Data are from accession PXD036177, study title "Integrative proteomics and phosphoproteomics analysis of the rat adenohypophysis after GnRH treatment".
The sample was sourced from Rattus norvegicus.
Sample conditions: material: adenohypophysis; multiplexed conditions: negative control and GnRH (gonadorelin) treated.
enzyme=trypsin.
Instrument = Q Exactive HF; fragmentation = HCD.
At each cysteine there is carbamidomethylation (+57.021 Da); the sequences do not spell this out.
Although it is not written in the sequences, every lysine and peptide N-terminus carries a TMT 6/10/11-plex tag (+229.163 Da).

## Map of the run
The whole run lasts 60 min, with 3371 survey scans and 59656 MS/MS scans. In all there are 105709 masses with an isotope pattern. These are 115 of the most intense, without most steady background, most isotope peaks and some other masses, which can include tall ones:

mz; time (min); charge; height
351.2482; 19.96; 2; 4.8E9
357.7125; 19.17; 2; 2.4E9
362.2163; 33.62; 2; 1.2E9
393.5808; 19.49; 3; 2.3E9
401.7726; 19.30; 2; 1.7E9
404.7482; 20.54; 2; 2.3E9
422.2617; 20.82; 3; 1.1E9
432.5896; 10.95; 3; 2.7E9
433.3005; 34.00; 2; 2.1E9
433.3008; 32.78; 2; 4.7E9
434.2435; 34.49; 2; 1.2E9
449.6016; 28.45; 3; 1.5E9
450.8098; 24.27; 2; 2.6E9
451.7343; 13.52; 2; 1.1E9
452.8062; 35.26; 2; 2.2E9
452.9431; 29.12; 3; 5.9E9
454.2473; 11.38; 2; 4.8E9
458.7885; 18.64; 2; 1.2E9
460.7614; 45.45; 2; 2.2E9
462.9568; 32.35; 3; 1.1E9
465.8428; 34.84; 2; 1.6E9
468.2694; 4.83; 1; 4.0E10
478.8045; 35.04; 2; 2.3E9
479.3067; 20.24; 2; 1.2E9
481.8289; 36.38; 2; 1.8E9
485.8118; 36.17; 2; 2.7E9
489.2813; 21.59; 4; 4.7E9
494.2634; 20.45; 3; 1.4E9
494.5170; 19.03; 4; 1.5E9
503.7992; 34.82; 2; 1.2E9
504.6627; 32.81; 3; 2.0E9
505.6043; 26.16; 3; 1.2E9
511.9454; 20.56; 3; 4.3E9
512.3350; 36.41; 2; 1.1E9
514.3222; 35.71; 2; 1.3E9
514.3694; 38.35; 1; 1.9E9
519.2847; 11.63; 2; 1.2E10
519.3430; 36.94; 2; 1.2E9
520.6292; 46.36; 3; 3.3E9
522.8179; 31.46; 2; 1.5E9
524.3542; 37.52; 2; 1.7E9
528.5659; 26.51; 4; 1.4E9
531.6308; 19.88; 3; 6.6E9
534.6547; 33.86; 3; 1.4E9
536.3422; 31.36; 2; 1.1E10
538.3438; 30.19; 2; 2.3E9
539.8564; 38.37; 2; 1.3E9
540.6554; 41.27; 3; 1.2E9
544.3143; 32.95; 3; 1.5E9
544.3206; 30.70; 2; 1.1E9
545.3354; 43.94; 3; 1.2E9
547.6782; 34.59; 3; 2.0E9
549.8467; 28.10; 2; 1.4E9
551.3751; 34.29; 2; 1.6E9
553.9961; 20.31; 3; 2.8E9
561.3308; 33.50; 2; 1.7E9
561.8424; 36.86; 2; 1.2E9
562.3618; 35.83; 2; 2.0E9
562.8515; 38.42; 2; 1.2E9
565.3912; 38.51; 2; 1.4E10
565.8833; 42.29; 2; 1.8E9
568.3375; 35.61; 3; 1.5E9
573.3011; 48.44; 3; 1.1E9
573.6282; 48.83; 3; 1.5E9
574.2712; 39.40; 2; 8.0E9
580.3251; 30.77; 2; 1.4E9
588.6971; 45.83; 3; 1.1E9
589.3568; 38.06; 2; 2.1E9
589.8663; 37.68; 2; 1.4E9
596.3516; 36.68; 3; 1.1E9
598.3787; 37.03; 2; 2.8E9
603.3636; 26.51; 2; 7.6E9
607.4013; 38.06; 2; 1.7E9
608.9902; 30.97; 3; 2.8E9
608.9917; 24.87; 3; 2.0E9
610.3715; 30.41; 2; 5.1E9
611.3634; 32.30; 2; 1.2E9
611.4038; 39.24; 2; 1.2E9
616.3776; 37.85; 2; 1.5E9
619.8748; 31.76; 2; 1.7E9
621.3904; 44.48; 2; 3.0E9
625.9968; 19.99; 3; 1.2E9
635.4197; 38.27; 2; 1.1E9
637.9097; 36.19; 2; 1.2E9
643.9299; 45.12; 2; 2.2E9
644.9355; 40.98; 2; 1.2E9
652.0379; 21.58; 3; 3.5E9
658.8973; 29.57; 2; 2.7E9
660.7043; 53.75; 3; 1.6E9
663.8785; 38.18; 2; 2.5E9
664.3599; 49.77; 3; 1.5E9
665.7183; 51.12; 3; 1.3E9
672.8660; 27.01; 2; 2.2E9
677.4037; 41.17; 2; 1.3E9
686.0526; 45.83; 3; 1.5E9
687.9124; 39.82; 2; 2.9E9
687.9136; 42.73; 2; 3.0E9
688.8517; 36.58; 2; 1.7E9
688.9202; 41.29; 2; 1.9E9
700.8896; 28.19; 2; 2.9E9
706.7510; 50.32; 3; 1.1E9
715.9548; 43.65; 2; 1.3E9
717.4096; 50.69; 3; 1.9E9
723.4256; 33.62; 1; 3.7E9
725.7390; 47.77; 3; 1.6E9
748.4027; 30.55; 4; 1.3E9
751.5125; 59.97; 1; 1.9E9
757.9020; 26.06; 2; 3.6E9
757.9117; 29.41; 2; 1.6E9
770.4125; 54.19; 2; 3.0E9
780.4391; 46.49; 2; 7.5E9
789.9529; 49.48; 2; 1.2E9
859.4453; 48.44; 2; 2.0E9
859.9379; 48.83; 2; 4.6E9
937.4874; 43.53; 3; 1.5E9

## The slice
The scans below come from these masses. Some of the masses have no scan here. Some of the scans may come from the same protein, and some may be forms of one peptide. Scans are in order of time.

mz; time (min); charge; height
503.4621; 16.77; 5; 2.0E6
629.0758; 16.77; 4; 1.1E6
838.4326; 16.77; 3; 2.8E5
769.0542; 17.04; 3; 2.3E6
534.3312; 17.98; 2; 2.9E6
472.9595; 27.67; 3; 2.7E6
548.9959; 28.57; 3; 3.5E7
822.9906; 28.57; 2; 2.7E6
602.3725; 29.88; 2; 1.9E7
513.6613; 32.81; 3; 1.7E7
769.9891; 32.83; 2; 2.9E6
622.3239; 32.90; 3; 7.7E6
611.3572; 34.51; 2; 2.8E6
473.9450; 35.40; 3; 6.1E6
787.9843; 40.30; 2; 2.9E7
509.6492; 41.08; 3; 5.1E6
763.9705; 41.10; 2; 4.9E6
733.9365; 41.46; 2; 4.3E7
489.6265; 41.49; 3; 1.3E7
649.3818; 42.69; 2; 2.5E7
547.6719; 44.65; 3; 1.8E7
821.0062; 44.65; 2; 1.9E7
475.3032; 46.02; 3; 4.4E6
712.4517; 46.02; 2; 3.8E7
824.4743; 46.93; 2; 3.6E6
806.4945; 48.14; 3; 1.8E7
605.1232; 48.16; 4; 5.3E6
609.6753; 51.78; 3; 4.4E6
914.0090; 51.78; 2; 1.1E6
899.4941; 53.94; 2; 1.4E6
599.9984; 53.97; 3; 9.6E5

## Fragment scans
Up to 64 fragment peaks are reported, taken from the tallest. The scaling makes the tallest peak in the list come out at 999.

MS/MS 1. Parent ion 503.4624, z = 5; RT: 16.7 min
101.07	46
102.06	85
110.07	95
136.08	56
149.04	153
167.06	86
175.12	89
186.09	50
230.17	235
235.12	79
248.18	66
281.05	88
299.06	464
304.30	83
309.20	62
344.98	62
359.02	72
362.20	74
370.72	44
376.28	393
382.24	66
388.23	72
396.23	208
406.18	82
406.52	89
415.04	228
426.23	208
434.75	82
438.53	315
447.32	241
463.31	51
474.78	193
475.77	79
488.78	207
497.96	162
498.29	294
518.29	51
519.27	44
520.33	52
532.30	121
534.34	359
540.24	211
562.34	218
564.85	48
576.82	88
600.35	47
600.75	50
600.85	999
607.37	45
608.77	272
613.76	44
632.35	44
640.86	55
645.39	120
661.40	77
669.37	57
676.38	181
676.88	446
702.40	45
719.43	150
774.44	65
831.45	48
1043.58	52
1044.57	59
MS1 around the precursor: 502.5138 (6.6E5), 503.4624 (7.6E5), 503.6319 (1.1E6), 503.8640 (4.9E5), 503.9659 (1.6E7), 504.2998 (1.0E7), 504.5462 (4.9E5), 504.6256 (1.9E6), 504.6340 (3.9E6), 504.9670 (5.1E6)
Top candidate: QQELKDPHCRDEMAAAR (prob. 0.90)
Protein: Catenin alpha-2 (Ctnna2, A0ABK0LFY4)
Peak labels:
Imm-Q: 101.07
Imm-E: 102.06
Imm-H: 110.07
y1: 175.12
cleaved tag: 230.17
y4: 388.23
y10^3+: 406.18
y10^3+ isotope: 406.52
y11^3+: 438.53
y5: 519.27
y9^2+: 540.24
b6^2+: 600.85
y10^2+: 608.77
b7-NH3^2+: 640.86

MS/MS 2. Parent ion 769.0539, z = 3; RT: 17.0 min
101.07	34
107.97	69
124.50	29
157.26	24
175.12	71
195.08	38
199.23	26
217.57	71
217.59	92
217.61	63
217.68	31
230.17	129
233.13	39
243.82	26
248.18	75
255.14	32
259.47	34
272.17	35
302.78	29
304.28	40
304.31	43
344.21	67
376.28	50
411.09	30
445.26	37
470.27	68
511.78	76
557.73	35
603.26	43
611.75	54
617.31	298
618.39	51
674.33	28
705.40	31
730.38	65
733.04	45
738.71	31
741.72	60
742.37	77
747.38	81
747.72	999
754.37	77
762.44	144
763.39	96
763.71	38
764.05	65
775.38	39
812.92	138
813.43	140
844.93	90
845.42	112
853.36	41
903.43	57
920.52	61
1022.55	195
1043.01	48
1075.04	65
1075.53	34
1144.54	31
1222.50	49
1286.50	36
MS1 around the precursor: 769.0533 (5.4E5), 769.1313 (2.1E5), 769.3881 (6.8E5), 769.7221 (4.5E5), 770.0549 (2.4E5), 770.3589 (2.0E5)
Top candidate: NTGN[Deamidated]GTQSSM[Oxidation]GSPLTRPTPR (prob. 0.85)
Protein: CLIP-associating protein 2 (Clasp2, Q99JD4)
Peak labels:
Imm-Q: 101.07
y1: 175.12
cleaved tag: 230.17
y2-NH3: 255.14
y2: 272.17
b1: 344.21
b2: 445.26
y4: 470.27
b4: 617.31
b5: 674.33
a6: 747.38
parent-CH4SO^3+: 747.72
parent-NH3^3+: 763.39
b6: 775.38
y16^2+: 844.93
y16^2+ isotope: 845.42
b7: 903.43
y8-NH3: 920.52

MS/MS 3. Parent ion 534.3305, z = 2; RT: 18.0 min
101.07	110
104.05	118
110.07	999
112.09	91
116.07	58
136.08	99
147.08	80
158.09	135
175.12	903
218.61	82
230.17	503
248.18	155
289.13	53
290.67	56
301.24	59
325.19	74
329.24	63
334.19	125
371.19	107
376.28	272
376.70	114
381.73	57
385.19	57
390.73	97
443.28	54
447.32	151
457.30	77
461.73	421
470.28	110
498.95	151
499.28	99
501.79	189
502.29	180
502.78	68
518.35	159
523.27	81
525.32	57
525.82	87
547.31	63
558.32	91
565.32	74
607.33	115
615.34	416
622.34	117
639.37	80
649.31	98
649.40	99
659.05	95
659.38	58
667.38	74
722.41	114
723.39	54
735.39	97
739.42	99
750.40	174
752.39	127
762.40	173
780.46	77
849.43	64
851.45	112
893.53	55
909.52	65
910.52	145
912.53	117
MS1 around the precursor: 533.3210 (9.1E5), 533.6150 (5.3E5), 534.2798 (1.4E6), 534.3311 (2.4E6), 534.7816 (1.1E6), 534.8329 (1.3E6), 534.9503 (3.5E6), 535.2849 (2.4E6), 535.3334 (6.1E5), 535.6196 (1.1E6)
Top candidate: VNHSLLR (prob. 0.90)
Protein: Protein phosphatase 1 regulatory subunit 37 (Ppp1r37, B2RYF1)
Peak labels:
Imm-H: 110.07
Imm-R-NH3: 112.09
y1-NH3: 158.09
y1: 175.12
cleaved tag: 230.17
a1: 301.24
b1: 329.24
b4^2+: 334.19
b5-H2O^2+: 381.73
b5^2+: 390.73
b2: 443.28
parent-NH3^2+: 525.82
b4: 667.38
y6: 739.42
b5: 780.46

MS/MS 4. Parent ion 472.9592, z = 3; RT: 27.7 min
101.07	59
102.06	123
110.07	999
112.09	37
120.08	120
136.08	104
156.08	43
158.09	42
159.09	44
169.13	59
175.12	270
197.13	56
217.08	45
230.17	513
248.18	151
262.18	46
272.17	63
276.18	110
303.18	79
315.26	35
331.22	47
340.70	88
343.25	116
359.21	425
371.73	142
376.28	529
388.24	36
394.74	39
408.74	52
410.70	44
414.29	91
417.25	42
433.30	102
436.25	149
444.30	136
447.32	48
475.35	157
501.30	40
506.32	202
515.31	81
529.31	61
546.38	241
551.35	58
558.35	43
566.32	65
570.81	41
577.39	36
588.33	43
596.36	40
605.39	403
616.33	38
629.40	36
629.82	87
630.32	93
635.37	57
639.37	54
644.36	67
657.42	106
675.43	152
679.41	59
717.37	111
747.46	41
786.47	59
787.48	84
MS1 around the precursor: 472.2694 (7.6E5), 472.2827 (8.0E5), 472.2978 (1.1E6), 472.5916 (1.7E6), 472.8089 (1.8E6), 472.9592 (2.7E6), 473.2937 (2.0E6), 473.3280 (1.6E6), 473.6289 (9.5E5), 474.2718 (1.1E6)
Top candidate: LYVHEAVK (prob. 0.99)
Protein: Plectin (Plec, P30427)
Peak labels:
Imm-E: 102.06
Imm-H: 110.07
Imm-Y: 136.08
cleaved tag: 230.17
a1: 315.26
b1: 343.25
b4^2+: 371.73
y1: 376.28
b5^2+: 436.25
y2: 475.35
b2: 506.32
y3: 546.38
a3: 577.39
b3: 605.39
y4-H2O: 657.42
y4: 675.43

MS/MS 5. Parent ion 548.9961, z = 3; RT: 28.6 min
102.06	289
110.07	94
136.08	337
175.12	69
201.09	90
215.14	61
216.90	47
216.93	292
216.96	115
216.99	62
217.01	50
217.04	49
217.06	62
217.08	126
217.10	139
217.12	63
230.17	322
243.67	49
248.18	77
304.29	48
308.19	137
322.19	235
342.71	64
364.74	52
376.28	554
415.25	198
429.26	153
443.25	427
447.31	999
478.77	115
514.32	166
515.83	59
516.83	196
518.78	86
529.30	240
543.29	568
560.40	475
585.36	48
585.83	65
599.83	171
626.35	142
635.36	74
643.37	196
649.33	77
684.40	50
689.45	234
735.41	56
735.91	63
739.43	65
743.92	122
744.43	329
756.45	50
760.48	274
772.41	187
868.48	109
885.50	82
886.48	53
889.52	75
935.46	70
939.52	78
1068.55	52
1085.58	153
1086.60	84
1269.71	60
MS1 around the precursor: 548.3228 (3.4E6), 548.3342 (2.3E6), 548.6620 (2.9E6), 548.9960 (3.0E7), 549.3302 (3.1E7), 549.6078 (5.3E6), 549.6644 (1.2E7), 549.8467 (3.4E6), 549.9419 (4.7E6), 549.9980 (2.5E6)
Top candidate: RQELEAELAK (prob. 0.99)
Protein: Plectin (Plec, P30427)
Peak labels:
Imm-E: 102.06
int EA: 201.09
cleaved tag: 230.17
b3^2+: 322.19
y1: 376.28
b5^2+: 443.25
y2: 447.31
b6^2+: 478.77
b7^2+: 543.29
y3: 560.40
b8^2+: 599.83
b3-NH3: 626.35
b9^2+: 635.36
b3: 643.37
y4: 689.45
b4-NH3: 739.43
b4: 756.45
y5: 760.48
b5-NH3: 868.48
b5: 885.50
y6: 889.52
b6-NH3: 939.52
b7-NH3: 1068.55
b7: 1085.58
b9: 1269.71

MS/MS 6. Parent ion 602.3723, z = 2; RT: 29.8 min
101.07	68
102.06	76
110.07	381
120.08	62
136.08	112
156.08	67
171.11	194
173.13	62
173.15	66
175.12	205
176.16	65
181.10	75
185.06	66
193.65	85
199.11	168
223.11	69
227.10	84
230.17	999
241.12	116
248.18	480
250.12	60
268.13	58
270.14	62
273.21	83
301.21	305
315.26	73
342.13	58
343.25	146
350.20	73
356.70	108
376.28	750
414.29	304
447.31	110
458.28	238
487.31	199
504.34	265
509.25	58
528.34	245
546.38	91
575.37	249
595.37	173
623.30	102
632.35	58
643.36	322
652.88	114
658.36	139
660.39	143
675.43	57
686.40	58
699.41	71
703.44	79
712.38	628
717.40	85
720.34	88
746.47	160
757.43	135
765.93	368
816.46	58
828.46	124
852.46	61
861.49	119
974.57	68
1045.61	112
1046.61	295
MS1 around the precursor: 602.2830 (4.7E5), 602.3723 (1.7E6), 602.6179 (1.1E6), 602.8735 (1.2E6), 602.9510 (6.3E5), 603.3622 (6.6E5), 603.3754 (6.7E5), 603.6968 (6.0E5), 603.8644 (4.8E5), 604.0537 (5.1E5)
Top candidate: LDAEVAK (prob. 0.98)
Protein: Catenin alpha-2 (Ctnna2, A0ABK0LFY4)
Peak labels:
Imm-E: 102.06
cleaved tag: 230.17
a1: 315.26
b1: 343.25
y1: 376.28
y2: 447.31
b2: 458.28
y3: 546.38
b4: 658.36
y4: 675.43
y5: 746.47
b5: 757.43
b6: 828.46
y6: 861.49

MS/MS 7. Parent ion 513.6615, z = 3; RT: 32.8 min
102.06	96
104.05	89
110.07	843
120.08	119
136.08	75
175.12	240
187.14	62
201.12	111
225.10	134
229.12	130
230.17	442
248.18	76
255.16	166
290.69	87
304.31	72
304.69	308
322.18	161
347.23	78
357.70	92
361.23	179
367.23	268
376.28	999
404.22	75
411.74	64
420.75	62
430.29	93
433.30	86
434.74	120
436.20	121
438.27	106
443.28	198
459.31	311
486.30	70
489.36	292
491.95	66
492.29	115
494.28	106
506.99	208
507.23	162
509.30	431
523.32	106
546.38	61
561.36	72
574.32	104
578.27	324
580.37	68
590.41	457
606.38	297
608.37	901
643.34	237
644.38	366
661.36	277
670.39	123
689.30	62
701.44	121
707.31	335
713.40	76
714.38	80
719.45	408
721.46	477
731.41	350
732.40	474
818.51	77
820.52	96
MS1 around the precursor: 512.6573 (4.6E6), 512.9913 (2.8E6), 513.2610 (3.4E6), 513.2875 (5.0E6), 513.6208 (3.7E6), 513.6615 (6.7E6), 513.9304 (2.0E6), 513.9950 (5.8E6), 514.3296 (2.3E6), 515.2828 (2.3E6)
Top candidate: HAAVLVETIK (prob. 0.99)
Protein: CLIP-associating protein 2 (Clasp2, Q99JD4)
Peak labels:
Imm-E: 102.06
Imm-H: 110.07
int VE-CO: 201.12
int VE: 229.12
cleaved tag: 230.17
b3^2+: 255.16
b4^2+: 304.69
b5^2+: 361.23
b1: 367.23
y1: 376.28
b2: 438.27
y2: 489.36
b3: 509.30
y3: 590.41
b4: 608.37
y4-H2O: 701.44
y4: 719.45
b5: 721.46
b6: 820.52
Another precursor seems to contribute: AAAMSAVEAATCR (3+), giving y1 175.12, y3 436.20, b3 443.28, y4 507.23, b4 574.32, y5 578.27, b5 661.36, y6 707.31, b6 732.40

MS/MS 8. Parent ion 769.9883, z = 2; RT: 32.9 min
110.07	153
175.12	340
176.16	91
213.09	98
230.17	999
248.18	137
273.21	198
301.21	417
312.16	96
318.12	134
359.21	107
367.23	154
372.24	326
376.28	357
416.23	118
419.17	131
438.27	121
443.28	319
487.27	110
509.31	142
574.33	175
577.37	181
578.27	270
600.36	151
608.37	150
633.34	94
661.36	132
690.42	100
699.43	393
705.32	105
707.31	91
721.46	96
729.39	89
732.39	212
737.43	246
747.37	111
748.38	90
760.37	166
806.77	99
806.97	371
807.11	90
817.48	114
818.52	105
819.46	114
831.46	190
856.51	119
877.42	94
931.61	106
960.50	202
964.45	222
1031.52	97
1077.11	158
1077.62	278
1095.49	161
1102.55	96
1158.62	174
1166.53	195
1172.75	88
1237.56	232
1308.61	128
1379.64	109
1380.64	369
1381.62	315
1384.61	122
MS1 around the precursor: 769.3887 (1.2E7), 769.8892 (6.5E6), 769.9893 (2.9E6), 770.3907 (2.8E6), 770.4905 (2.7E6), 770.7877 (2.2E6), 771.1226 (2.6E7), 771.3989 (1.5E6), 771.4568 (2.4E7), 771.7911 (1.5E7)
The same neutral mass as scan 7, in a different charge state and at about the same time. The peaks in common include scan 7's b1, b2, b3, b4, b5 and y1.
Top candidate: HAAVLVETIK (prob. 0.90)
Protein: CLIP-associating protein 2 (Clasp2, Q99JD4)
Peak labels:
Imm-H: 110.07
cleaved tag: 230.17
b1: 367.23
y1: 376.28
b2: 438.27
b3: 509.31
b4: 608.37
b5: 721.46
y5: 818.52
y6: 931.61
y9: 1172.75
Another precursor seems to contribute: AAAMSAVEAATCR (2+), giving y1 175.12, b2 372.24, b3 443.28, b4 574.33, y5 578.27, b5 661.36, y6 707.31, b6 732.39, b7 831.46, b8 960.50, y9 964.45, y10 1095.49, y11 1166.53, y12 1237.56

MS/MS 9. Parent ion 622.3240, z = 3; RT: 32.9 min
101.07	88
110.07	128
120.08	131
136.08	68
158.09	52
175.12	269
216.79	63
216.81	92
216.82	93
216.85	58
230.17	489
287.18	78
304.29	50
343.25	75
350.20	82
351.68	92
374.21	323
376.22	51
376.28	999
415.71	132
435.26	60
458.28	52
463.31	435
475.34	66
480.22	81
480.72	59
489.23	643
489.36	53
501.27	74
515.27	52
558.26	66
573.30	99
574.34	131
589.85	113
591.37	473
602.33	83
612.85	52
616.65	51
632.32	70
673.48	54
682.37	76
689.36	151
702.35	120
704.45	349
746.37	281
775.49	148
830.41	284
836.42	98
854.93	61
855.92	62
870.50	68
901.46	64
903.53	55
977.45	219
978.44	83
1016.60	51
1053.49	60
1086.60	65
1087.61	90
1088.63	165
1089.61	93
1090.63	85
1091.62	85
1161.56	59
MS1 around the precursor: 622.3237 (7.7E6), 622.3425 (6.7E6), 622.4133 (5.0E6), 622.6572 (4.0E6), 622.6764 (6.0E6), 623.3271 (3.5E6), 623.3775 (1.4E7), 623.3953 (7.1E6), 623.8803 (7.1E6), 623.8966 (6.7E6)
Top candidate: RPSELGCFSLDAQR (prob. 0.99)
Protein: Decapping and exoribonuclease protein (Dxo, Q6MG77)
Peak labels:
Imm-Q: 101.07
Imm-F: 120.08
y1-NH3: 158.09
y1: 175.12
cleaved tag: 230.17
b4^2+: 350.20
y3: 374.21
b6^2+: 435.26
b7^2+: 515.27
y5: 602.33
parent-NH3^3+: 616.65
b9^2+: 632.32
b4-NH3: 682.37
y6: 689.36
b11^2+: 746.37
y7: 836.42
y8-H2O: 978.44
y9: 1053.49
Another precursor seems to contribute: EVDEQM[Oxidation]LAIQSK (3+), giving y1 376.28, b2 458.28, y2 463.31, y3 591.37, b4 702.35, y4 704.45, y5 775.49, b5 830.41, b6 977.45, b8 1161.56

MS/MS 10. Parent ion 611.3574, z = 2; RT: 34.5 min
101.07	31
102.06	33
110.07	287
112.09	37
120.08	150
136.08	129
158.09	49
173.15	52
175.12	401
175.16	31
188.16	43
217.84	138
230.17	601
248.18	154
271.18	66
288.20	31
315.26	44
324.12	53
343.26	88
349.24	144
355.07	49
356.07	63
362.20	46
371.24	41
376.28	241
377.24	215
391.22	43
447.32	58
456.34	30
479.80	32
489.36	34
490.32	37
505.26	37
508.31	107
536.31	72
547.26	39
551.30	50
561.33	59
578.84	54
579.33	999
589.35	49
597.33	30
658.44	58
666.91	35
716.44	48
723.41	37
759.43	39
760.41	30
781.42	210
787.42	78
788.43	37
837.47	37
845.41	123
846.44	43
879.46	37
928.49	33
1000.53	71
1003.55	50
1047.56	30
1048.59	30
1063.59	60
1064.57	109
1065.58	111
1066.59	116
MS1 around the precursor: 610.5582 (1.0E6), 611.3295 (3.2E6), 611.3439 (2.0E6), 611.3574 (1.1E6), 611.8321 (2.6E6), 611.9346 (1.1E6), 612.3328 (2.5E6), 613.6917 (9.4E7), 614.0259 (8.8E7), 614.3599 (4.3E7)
Top candidate: LLTTPYER (prob. 0.90)
Protein: Decapping and exoribonuclease protein (Dxo, Q6MG77)
Peak labels:
Imm-E: 102.06
Imm-R-NH3: 112.09
Imm-Y: 136.08
y1-NH3: 158.09
y1: 175.12
cleaved tag: 230.17
a1: 315.26
b1: 343.26
b2: 456.34
y4-NH3: 547.26
b4: 658.44
y7: 879.46

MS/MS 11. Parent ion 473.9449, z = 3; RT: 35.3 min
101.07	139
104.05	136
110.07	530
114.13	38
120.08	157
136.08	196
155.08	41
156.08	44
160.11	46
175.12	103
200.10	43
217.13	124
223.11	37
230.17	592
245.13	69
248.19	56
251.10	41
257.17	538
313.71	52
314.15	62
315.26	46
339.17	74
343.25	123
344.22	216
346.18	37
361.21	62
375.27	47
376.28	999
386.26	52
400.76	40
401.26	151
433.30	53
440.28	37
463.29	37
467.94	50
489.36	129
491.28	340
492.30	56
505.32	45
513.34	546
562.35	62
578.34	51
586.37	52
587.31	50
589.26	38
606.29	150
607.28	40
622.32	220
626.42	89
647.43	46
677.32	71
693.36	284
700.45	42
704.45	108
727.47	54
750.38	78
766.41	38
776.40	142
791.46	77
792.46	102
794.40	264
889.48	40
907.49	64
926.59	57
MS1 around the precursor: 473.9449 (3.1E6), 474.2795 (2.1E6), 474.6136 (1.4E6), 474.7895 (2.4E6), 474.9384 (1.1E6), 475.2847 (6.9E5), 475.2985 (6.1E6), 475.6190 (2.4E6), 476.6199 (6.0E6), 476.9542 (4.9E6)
Top candidate: NFMATLHK (prob. 0.99)
Protein: Beta-1,4-galactosyltransferase 4 (B4galt4, Q66HH1)
Peak labels:
Imm-M: 104.05
Imm-H: 110.07
Imm-F: 120.08
cleaved tag: 230.17
y2^2+: 257.17
y3^2+: 313.71
y1: 376.28
a2: 463.29
parent-H2O^3+: 467.94
b2: 491.28
y2: 513.34
b3: 622.32
y3: 626.42
b4: 693.36
y4: 727.47
a5: 766.41
b5-H2O: 776.40
b5: 794.40
b6-H2O: 889.48
b6: 907.49

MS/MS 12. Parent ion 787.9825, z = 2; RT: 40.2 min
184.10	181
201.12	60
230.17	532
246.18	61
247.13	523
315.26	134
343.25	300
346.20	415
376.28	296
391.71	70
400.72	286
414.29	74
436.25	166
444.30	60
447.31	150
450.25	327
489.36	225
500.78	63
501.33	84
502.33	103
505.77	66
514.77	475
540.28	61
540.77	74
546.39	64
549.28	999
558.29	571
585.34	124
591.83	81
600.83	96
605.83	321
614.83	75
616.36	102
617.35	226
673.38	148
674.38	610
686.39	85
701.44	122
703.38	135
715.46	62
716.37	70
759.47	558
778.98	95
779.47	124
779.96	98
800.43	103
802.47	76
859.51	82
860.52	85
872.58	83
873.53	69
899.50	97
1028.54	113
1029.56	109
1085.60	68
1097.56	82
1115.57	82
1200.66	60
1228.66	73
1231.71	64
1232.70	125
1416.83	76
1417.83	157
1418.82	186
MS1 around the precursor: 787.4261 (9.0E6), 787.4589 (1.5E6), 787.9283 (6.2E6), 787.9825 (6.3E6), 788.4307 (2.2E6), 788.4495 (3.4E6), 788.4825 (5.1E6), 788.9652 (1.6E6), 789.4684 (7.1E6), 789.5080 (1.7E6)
Top candidate: LTGSDVNLVAK (prob. 0.90)
Protein: Low-density lipoprotein receptor (Ldlr, P35952)
Peak labels:
cleaved tag: 230.17
a1: 315.26
b1: 343.25
y1: 376.28
b2: 444.30
y2: 447.31
y3: 546.39
b5: 703.38
parent-H2O^2+: 778.98
parent-NH3^2+: 779.47
y6: 872.58
y10: 1232.70

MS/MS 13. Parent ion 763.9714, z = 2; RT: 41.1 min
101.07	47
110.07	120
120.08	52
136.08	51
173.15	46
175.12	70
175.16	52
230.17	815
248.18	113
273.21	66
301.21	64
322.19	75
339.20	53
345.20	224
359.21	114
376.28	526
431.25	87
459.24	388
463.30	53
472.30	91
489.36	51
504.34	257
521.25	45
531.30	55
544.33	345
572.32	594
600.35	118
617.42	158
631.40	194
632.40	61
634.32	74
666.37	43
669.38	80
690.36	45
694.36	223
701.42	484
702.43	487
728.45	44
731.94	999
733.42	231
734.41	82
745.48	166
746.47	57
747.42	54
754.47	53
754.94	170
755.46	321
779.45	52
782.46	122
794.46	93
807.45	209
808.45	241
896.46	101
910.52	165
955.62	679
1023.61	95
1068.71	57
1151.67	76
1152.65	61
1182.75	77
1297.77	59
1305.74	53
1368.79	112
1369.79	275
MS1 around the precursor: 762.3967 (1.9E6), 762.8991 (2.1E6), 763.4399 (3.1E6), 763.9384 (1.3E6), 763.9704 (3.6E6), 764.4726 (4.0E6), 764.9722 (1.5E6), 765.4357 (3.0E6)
Top candidate: DNLPIQIQK (prob. 0.99)
Protein: Spermatid perinuclear RNA-binding protein (Strbp, Q9JKU6)
Peak labels:
Imm-Q: 101.07
cleaved tag: 230.17
int PIQ: 339.20
b1: 345.20
y1: 376.28
a2: 431.25
b2: 459.24
y2: 504.34
a3: 544.33
b3: 572.32
y3: 617.42
b4: 669.38
y4-NH3: 728.45
y4: 745.48
a5: 754.47
parent-NH3^2+: 755.46
b5: 782.46
b6: 910.52
y6: 955.62
b7: 1023.61
y7: 1068.71
b8: 1151.67
y8: 1182.75

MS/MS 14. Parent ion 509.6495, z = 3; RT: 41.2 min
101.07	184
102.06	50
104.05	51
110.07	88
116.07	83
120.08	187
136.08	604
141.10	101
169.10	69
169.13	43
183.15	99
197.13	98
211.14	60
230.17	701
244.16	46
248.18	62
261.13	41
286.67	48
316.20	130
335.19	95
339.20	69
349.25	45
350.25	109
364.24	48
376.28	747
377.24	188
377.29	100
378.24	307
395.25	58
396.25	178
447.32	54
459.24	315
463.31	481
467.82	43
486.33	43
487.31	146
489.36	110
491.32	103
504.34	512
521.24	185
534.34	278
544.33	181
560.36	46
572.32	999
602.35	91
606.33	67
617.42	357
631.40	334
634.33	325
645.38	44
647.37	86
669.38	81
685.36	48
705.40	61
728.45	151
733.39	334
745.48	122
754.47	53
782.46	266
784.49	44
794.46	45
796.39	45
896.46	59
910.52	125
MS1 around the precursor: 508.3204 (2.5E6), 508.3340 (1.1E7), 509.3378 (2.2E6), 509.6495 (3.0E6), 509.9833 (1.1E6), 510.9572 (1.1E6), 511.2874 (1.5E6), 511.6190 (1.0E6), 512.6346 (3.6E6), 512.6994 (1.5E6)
The same neutral mass as scan 13, in a different charge state and at about the same time. Shared peaks include that scan's b3, b4, b5, b6, y1, y2, y3 and y4.
Top candidate: DNLPIQIQK (prob. 0.99)
Protein: Spermatid perinuclear RNA-binding protein (Strbp, Q9JKU6)
Peak labels:
Imm-Q: 101.07
cleaved tag: 230.17
y2-NH3^2+: 244.16
int PIQ: 339.20
y1: 376.28
b2: 459.24
y2-NH3: 487.31
y2: 504.34
a3: 544.33
b3: 572.32
y3: 617.42
b4: 669.38
y4-NH3: 728.45
y4: 745.48
a5: 754.47
b5: 782.46
b6: 910.52

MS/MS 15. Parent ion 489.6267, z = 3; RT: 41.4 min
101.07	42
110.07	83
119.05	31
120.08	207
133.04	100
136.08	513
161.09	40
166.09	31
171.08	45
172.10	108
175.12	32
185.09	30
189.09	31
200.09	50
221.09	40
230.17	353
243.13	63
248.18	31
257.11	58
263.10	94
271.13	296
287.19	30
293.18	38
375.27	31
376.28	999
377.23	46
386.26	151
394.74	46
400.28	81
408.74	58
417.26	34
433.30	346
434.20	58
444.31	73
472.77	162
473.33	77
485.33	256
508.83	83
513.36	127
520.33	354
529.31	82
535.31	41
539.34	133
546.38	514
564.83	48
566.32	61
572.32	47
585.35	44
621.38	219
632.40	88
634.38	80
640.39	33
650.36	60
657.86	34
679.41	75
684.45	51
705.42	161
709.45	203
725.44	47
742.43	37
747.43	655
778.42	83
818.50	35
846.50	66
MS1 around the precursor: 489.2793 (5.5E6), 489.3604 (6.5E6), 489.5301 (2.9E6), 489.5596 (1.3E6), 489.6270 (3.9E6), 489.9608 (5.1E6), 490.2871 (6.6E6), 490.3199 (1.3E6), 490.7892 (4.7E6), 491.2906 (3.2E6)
Top candidate: GVVFDVTSGK (prob. 0.99)
Protein: Neudesin (Nenf, Q6IUR5)
Peak labels:
Imm-F: 120.08
int TS-CO: 161.09
int TS-H2O: 171.08
int TS: 189.09
cleaved tag: 230.17
int FD: 263.10
b1: 287.19
y1: 376.28
b2: 386.26
y2: 433.30
b3: 485.33
y3: 520.33
y4: 621.38
b4: 632.40
b5: 747.43
a6: 818.50
b6: 846.50

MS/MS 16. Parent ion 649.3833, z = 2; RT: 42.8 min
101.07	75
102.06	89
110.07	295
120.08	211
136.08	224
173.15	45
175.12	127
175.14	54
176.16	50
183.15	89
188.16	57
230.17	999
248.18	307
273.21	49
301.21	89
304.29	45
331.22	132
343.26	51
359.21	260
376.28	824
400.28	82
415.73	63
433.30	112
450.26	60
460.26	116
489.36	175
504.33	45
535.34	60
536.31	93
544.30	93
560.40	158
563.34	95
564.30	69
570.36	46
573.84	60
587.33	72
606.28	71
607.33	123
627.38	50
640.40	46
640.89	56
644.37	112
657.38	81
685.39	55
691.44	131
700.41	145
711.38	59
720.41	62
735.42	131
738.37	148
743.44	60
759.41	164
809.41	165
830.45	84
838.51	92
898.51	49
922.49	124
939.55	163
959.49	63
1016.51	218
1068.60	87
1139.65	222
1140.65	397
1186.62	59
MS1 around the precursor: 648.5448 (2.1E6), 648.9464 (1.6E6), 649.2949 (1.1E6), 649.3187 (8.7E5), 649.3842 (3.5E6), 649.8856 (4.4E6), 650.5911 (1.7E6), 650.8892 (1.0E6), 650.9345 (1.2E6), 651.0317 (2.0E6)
Top candidate: ETFMALK (prob. 0.99)
Protein: Caspase-3 (Casp3, P55213)
Peak labels:
Imm-E: 102.06
Imm-F: 120.08
cleaved tag: 230.17
a1: 331.22
b1: 359.21
y1: 376.28
b2: 460.26
y2: 489.36
y3: 560.40
b3: 607.33
y4: 691.44
b4: 738.37
b5: 809.41
y5: 838.51
b6: 922.49
y6: 939.55

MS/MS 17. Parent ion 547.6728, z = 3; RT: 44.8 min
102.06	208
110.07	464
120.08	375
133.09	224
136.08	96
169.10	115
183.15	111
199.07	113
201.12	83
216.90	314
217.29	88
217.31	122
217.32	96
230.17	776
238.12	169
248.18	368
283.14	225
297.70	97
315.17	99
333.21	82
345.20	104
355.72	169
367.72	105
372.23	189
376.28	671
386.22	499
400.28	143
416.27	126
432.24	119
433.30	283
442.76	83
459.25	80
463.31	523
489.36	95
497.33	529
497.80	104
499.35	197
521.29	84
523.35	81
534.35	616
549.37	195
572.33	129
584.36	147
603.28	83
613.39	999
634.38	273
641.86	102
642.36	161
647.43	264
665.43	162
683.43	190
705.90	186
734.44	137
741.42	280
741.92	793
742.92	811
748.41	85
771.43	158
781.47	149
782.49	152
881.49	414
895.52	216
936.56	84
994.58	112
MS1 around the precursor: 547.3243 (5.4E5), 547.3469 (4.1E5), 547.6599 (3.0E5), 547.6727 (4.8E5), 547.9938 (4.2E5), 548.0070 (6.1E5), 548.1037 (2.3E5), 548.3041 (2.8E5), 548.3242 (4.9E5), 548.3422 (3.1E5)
Top candidate: APVPASELLASK (prob. 0.99)
Protein: Plectin (Plec, P30427)
Peak labels:
Imm-E: 102.06
cleaved tag: 230.17
y1: 376.28
y2: 463.31
b3: 497.33
y3: 534.35
y4: 647.43
b5: 665.43
b6-H2O: 734.44
b7: 881.49
b8: 994.58

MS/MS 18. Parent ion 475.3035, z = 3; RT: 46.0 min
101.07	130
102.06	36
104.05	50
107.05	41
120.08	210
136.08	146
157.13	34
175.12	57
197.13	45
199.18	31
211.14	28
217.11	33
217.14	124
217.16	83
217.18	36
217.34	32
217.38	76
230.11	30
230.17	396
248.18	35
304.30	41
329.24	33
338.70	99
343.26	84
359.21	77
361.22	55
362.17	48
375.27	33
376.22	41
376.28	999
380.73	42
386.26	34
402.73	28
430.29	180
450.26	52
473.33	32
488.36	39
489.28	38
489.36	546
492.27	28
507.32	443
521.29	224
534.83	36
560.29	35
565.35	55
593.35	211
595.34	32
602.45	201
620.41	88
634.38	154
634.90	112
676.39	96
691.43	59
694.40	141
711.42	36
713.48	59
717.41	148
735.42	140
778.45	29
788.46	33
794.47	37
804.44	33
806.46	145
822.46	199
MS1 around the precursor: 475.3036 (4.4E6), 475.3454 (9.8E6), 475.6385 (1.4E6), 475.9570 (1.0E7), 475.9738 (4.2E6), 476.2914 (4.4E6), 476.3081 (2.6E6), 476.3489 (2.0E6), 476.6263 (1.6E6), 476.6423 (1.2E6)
Top candidate: LSYTQLLK (prob. 0.99)
Protein: Plectin (Plec, P30427)
Peak labels:
Imm-Q: 101.07
Imm-Y: 136.08
int TQ: 230.11
cleaved tag: 230.17
b1: 343.26
y7^3+: 361.22
y1: 376.28
b2: 430.29
y2: 489.36
a3: 565.35
b3: 593.35
y3: 602.45
b4-H2O: 676.39
b4: 694.40
y4-NH3: 713.48
a5: 794.47
b5-H2O: 804.44
b5: 822.46

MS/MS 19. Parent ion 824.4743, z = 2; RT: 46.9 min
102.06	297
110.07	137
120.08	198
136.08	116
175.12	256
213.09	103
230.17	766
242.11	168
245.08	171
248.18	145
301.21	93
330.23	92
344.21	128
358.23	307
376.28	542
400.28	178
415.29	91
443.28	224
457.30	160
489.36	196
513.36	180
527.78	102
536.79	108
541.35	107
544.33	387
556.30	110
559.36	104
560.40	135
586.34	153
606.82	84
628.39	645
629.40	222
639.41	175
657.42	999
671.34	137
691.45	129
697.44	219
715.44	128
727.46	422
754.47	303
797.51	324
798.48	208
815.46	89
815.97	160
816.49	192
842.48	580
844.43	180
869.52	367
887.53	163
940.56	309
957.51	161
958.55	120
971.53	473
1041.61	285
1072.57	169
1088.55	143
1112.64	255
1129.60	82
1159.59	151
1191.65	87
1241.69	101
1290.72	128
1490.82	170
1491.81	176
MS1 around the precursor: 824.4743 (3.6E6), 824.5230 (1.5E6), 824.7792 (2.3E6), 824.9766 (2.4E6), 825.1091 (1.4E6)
Top candidate: QVEEEIMALK (prob. 0.99)
Protein: Plectin (Plec, P30427)
Peak labels:
Imm-E: 102.06
cleaved tag: 230.17
a1: 330.23
b1: 358.23
y1: 376.28
b2: 457.30
y2: 489.36
y3: 560.40
b3: 586.34
y4: 691.45
parent-H2O^2+: 815.46
parent-NH3^2+: 815.97
b5: 844.43
b6: 957.51
b7: 1088.55
b8: 1159.59
y8: 1191.65
y9: 1290.72

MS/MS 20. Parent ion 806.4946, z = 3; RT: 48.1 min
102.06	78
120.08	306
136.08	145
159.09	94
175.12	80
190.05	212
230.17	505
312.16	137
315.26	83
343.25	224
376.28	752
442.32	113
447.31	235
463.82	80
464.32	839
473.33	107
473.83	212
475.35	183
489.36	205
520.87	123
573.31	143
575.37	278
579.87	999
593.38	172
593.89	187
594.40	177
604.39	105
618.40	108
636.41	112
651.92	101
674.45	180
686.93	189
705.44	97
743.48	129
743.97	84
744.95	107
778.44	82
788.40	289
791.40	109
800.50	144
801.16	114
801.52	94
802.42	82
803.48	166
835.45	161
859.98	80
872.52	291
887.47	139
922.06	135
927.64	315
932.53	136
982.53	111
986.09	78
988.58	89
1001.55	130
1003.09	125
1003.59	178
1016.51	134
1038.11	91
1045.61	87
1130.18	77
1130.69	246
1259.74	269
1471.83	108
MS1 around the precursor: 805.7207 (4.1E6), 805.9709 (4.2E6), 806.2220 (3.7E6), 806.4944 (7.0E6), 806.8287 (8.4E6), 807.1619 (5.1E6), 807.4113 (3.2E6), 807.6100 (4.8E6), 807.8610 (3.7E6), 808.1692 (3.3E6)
Top candidate: LVFKPDLTLEEVQAK (prob. 0.99)
Protein: Beta-1,4-galactosyltransferase 4 (B4galt4, Q66HH1)
Peak labels:
Imm-E: 102.06
Imm-F: 120.08
cleaved tag: 230.17
a1: 315.26
b1: 343.25
y1: 376.28
b2: 442.32
y2: 447.31
b4^2+: 473.83
y3: 575.37
b6^2+: 579.87
b7^2+: 636.41
y4: 674.45
b8^2+: 686.93
b9^2+: 743.48
parent-H2O^3+: 800.50
y5: 803.48
b11^2+: 872.52
b12^2+: 922.06
y6: 932.53
b13^2+: 986.09
y13^2+: 988.58
y14^2+: 1038.11
y7: 1045.61
y9: 1259.74
y11: 1471.83

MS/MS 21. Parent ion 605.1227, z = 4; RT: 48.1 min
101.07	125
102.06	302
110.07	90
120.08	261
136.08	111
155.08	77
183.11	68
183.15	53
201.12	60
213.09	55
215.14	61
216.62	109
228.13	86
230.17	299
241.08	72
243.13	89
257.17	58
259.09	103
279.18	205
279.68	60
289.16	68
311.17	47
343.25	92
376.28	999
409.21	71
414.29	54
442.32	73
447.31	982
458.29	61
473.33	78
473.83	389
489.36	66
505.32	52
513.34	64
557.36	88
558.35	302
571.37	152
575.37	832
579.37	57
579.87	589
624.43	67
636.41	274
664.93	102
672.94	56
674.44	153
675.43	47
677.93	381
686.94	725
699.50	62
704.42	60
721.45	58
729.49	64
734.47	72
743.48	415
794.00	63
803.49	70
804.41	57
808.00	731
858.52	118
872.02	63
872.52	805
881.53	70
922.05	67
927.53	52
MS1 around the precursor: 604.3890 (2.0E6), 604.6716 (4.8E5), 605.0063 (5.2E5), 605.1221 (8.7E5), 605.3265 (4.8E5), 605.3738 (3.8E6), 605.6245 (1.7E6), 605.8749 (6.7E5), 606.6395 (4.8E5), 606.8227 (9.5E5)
Same neutral mass as scan 20, at another charge and at about the same time. Recurring here: that scan's b9^2+, b11^2+, b12^2+, y1, y2, y3, y4 and y5.
Top candidate: LVFKPDLTLEEVQAK (prob. 0.99)
Protein: Beta-1,4-galactosyltransferase 4 (B4galt4, Q66HH1)
Peak labels:
Imm-Q: 101.07
Imm-E: 102.06
Imm-F: 120.08
int PD: 213.09
int LT: 215.14
int VQ: 228.13
cleaved tag: 230.17
int EE-H2O: 241.08
int LE: 243.13
int EE: 259.09
b1: 343.25
y1: 376.28
b2: 442.32
y2: 447.31
b4^2+: 473.83
y3-H2O: 557.36
y3-NH3: 558.35
y3: 575.37
b6^2+: 579.87
b7^2+: 636.41
y4: 674.44
b8-H2O^2+: 677.93
b8^2+: 686.94
b9-H2O^2+: 734.47
b9^2+: 743.48
y5: 803.49
b10^2+: 808.00
b11^2+: 872.52
b12^2+: 922.05

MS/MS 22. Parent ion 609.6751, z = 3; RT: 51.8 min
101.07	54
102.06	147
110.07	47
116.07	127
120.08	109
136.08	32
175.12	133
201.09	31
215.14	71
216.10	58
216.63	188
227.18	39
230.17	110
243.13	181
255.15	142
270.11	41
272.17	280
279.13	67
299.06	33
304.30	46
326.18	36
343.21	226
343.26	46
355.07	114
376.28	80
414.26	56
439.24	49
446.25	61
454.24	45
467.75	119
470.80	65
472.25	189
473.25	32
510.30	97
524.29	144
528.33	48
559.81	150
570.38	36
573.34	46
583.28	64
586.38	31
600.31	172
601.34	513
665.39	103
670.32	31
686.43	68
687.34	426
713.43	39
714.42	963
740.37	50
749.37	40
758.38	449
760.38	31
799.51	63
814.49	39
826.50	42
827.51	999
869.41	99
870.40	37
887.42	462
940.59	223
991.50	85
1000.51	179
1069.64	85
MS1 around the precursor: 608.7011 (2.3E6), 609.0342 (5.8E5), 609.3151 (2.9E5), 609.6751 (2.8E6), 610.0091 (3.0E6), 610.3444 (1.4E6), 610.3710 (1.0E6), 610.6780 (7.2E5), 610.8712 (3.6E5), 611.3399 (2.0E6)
Top candidate: LEELLLEASQEAPR (prob. 0.99)
Protein: Protein phosphatase 1 regulatory subunit 37 (Ppp1r37, B2RYF1)
Peak labels:
Imm-Q: 101.07
Imm-E: 102.06
y1: 175.12
int EA: 201.09
int EL-CO: 215.14
int SQ: 216.10
int LL: 227.18
cleaved tag: 230.17
int EL: 243.13
y2-NH3: 255.15
y2: 272.17
y3-NH3: 326.18
y3: 343.21
b1: 343.26
y4-H2O: 454.24
a3: 573.34
y5: 600.31
b3: 601.34
a4: 686.43
y6: 687.34
b4: 714.42
y7-H2O: 740.37
y7: 758.38
a5: 799.51
b5: 827.51
y8-H2O: 869.41
y8-NH3: 870.40
y8: 887.42
b6: 940.59
y9: 1000.51
b7: 1069.64

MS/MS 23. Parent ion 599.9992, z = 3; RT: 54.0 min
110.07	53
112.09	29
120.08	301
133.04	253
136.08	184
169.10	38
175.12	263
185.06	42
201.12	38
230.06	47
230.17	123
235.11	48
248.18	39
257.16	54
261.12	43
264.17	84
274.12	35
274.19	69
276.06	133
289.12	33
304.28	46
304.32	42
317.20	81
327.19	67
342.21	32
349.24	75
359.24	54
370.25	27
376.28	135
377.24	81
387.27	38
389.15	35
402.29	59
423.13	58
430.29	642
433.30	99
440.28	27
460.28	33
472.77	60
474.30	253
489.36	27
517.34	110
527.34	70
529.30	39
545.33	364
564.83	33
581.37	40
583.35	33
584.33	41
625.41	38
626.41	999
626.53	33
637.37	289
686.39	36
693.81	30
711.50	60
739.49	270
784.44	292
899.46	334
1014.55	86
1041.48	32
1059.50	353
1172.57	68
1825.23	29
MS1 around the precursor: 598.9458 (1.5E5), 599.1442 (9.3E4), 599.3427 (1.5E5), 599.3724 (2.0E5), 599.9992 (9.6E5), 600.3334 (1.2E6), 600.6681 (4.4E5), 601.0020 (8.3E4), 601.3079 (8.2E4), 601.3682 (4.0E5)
Top candidate: SIPVICDFYSLVR (prob. 0.99)
Protein: Inactive hydroxysteroid dehydrogenase-like protein 1 (Hsdl1, Q4V8B7)
Peak labels:
Imm-R-NH3: 112.09
Imm-F: 120.08
Imm-C(cam): 133.04
Imm-Y: 136.08
y1: 175.12
int SL: 201.12
cleaved tag: 230.17
y2-NH3: 257.16
int IC: 274.12
y2: 274.19
int CD: 276.06
b1: 317.20
y3-NH3: 370.25
y3: 387.27
int ICD: 389.15
a2: 402.29
int CDF: 423.13
b2: 430.29
y4: 474.30
b3: 527.34
b4: 626.41
y5: 637.37
a5: 711.50
b5: 739.49
y6: 784.44
y7: 899.46
b7: 1014.55
y8-H2O: 1041.48
y8: 1059.50
y9: 1172.57

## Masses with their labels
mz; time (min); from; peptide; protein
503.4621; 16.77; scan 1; QQELKDPHCRDEMAAAR; Ctnna2
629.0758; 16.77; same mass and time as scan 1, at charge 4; QQELKDPHCRDEMAAAR; Ctnna2
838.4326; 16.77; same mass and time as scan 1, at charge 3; QQELKDPHCRDEMAAAR; Ctnna2
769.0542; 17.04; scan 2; NTGN[Deamidated]GTQSSM[Oxidation]GSPLTRPTPR; Clasp2
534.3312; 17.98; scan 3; VNHSLLR; Ppp1r37
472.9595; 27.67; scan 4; LYVHEAVK; Plec
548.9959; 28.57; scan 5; RQELEAELAK; Plec
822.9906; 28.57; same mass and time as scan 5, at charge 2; RQELEAELAK; Plec
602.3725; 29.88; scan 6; LDAEVAK; Ctnna2
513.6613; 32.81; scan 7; HAAVLVETIK; Clasp2
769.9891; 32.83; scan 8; HAAVLVETIK; Clasp2
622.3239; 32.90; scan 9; RPSELGCFSLDAQR; Dxo
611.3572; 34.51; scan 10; LLTTPYER; Dxo
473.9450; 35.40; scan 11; NFMATLHK; B4galt4
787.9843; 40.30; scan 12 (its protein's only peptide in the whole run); LTGSDVNLVAK; Ldlr (rests on one peptide)
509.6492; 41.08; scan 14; DNLPIQIQK; Strbp
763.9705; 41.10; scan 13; DNLPIQIQK; Strbp
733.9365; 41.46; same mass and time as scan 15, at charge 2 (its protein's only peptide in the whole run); GVVFDVTSGK; Nenf (rests on one peptide)
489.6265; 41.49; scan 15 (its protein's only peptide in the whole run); GVVFDVTSGK; Nenf (rests on one peptide)
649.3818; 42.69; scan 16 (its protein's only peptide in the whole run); ETFMALK; Casp3 (rests on one peptide)
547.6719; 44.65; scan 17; APVPASELLASK; Plec
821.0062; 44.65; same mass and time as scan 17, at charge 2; APVPASELLASK; Plec
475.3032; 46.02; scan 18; LSYTQLLK; Plec
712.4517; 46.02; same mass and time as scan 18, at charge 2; LSYTQLLK; Plec
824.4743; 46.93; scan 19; QVEEEIMALK; Plec
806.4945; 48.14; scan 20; LVFKPDLTLEEVQAK; B4galt4
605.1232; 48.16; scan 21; LVFKPDLTLEEVQAK; B4galt4
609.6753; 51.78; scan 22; LEELLLEASQEAPR; Ppp1r37
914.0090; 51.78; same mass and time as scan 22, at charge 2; LEELLLEASQEAPR; Ppp1r37
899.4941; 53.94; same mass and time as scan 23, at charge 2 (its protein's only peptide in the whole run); SIPVICDFYSLVR; Hsdl1 (rests on one peptide)
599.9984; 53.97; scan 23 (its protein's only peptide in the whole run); SIPVICDFYSLVR; Hsdl1 (rests on one peptide)

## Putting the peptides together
- Scans 1 and 6: 2 peptides of Catenin alpha-2 (Ctnna2, A0ABK0LFY4). These scans cover residues 207-223 and 710-716 of its 966 residues.
- Scans 2, 7 and 8: 2 peptides of CLIP-associating protein 2 (Clasp2, Q99JD4). These scans cover residues 257-266 and 873-892 of its 1286 residues.
- Scans 3 and 22: 2 peptides of Protein phosphatase 1 regulatory subunit 37 (Ppp1r37, B2RYF1). These scans cover residues 419-425 and 694-707 of its 710 residues.
- Scans 4, 5, 17, 18 and 19: 5 peptides of Plectin (Plec, P30427). These scans cover residues 1890-1899, 2062-2071, 3450-3461, 3547-3554 and 3995-4002 of its 4687 residues.
- Scans 9 and 10: 2 peptides of Decapping and exoribonuclease protein (Dxo, Q6MG77). These scans cover residues 45-58 and 138-145 of its 397 residues.
- Scans 11, 20 and 21: 2 peptides of Beta-1,4-galactosyltransferase 4 (B4galt4, Q66HH1). These scans cover residues 46-53 and 90-104 of its 344 residues.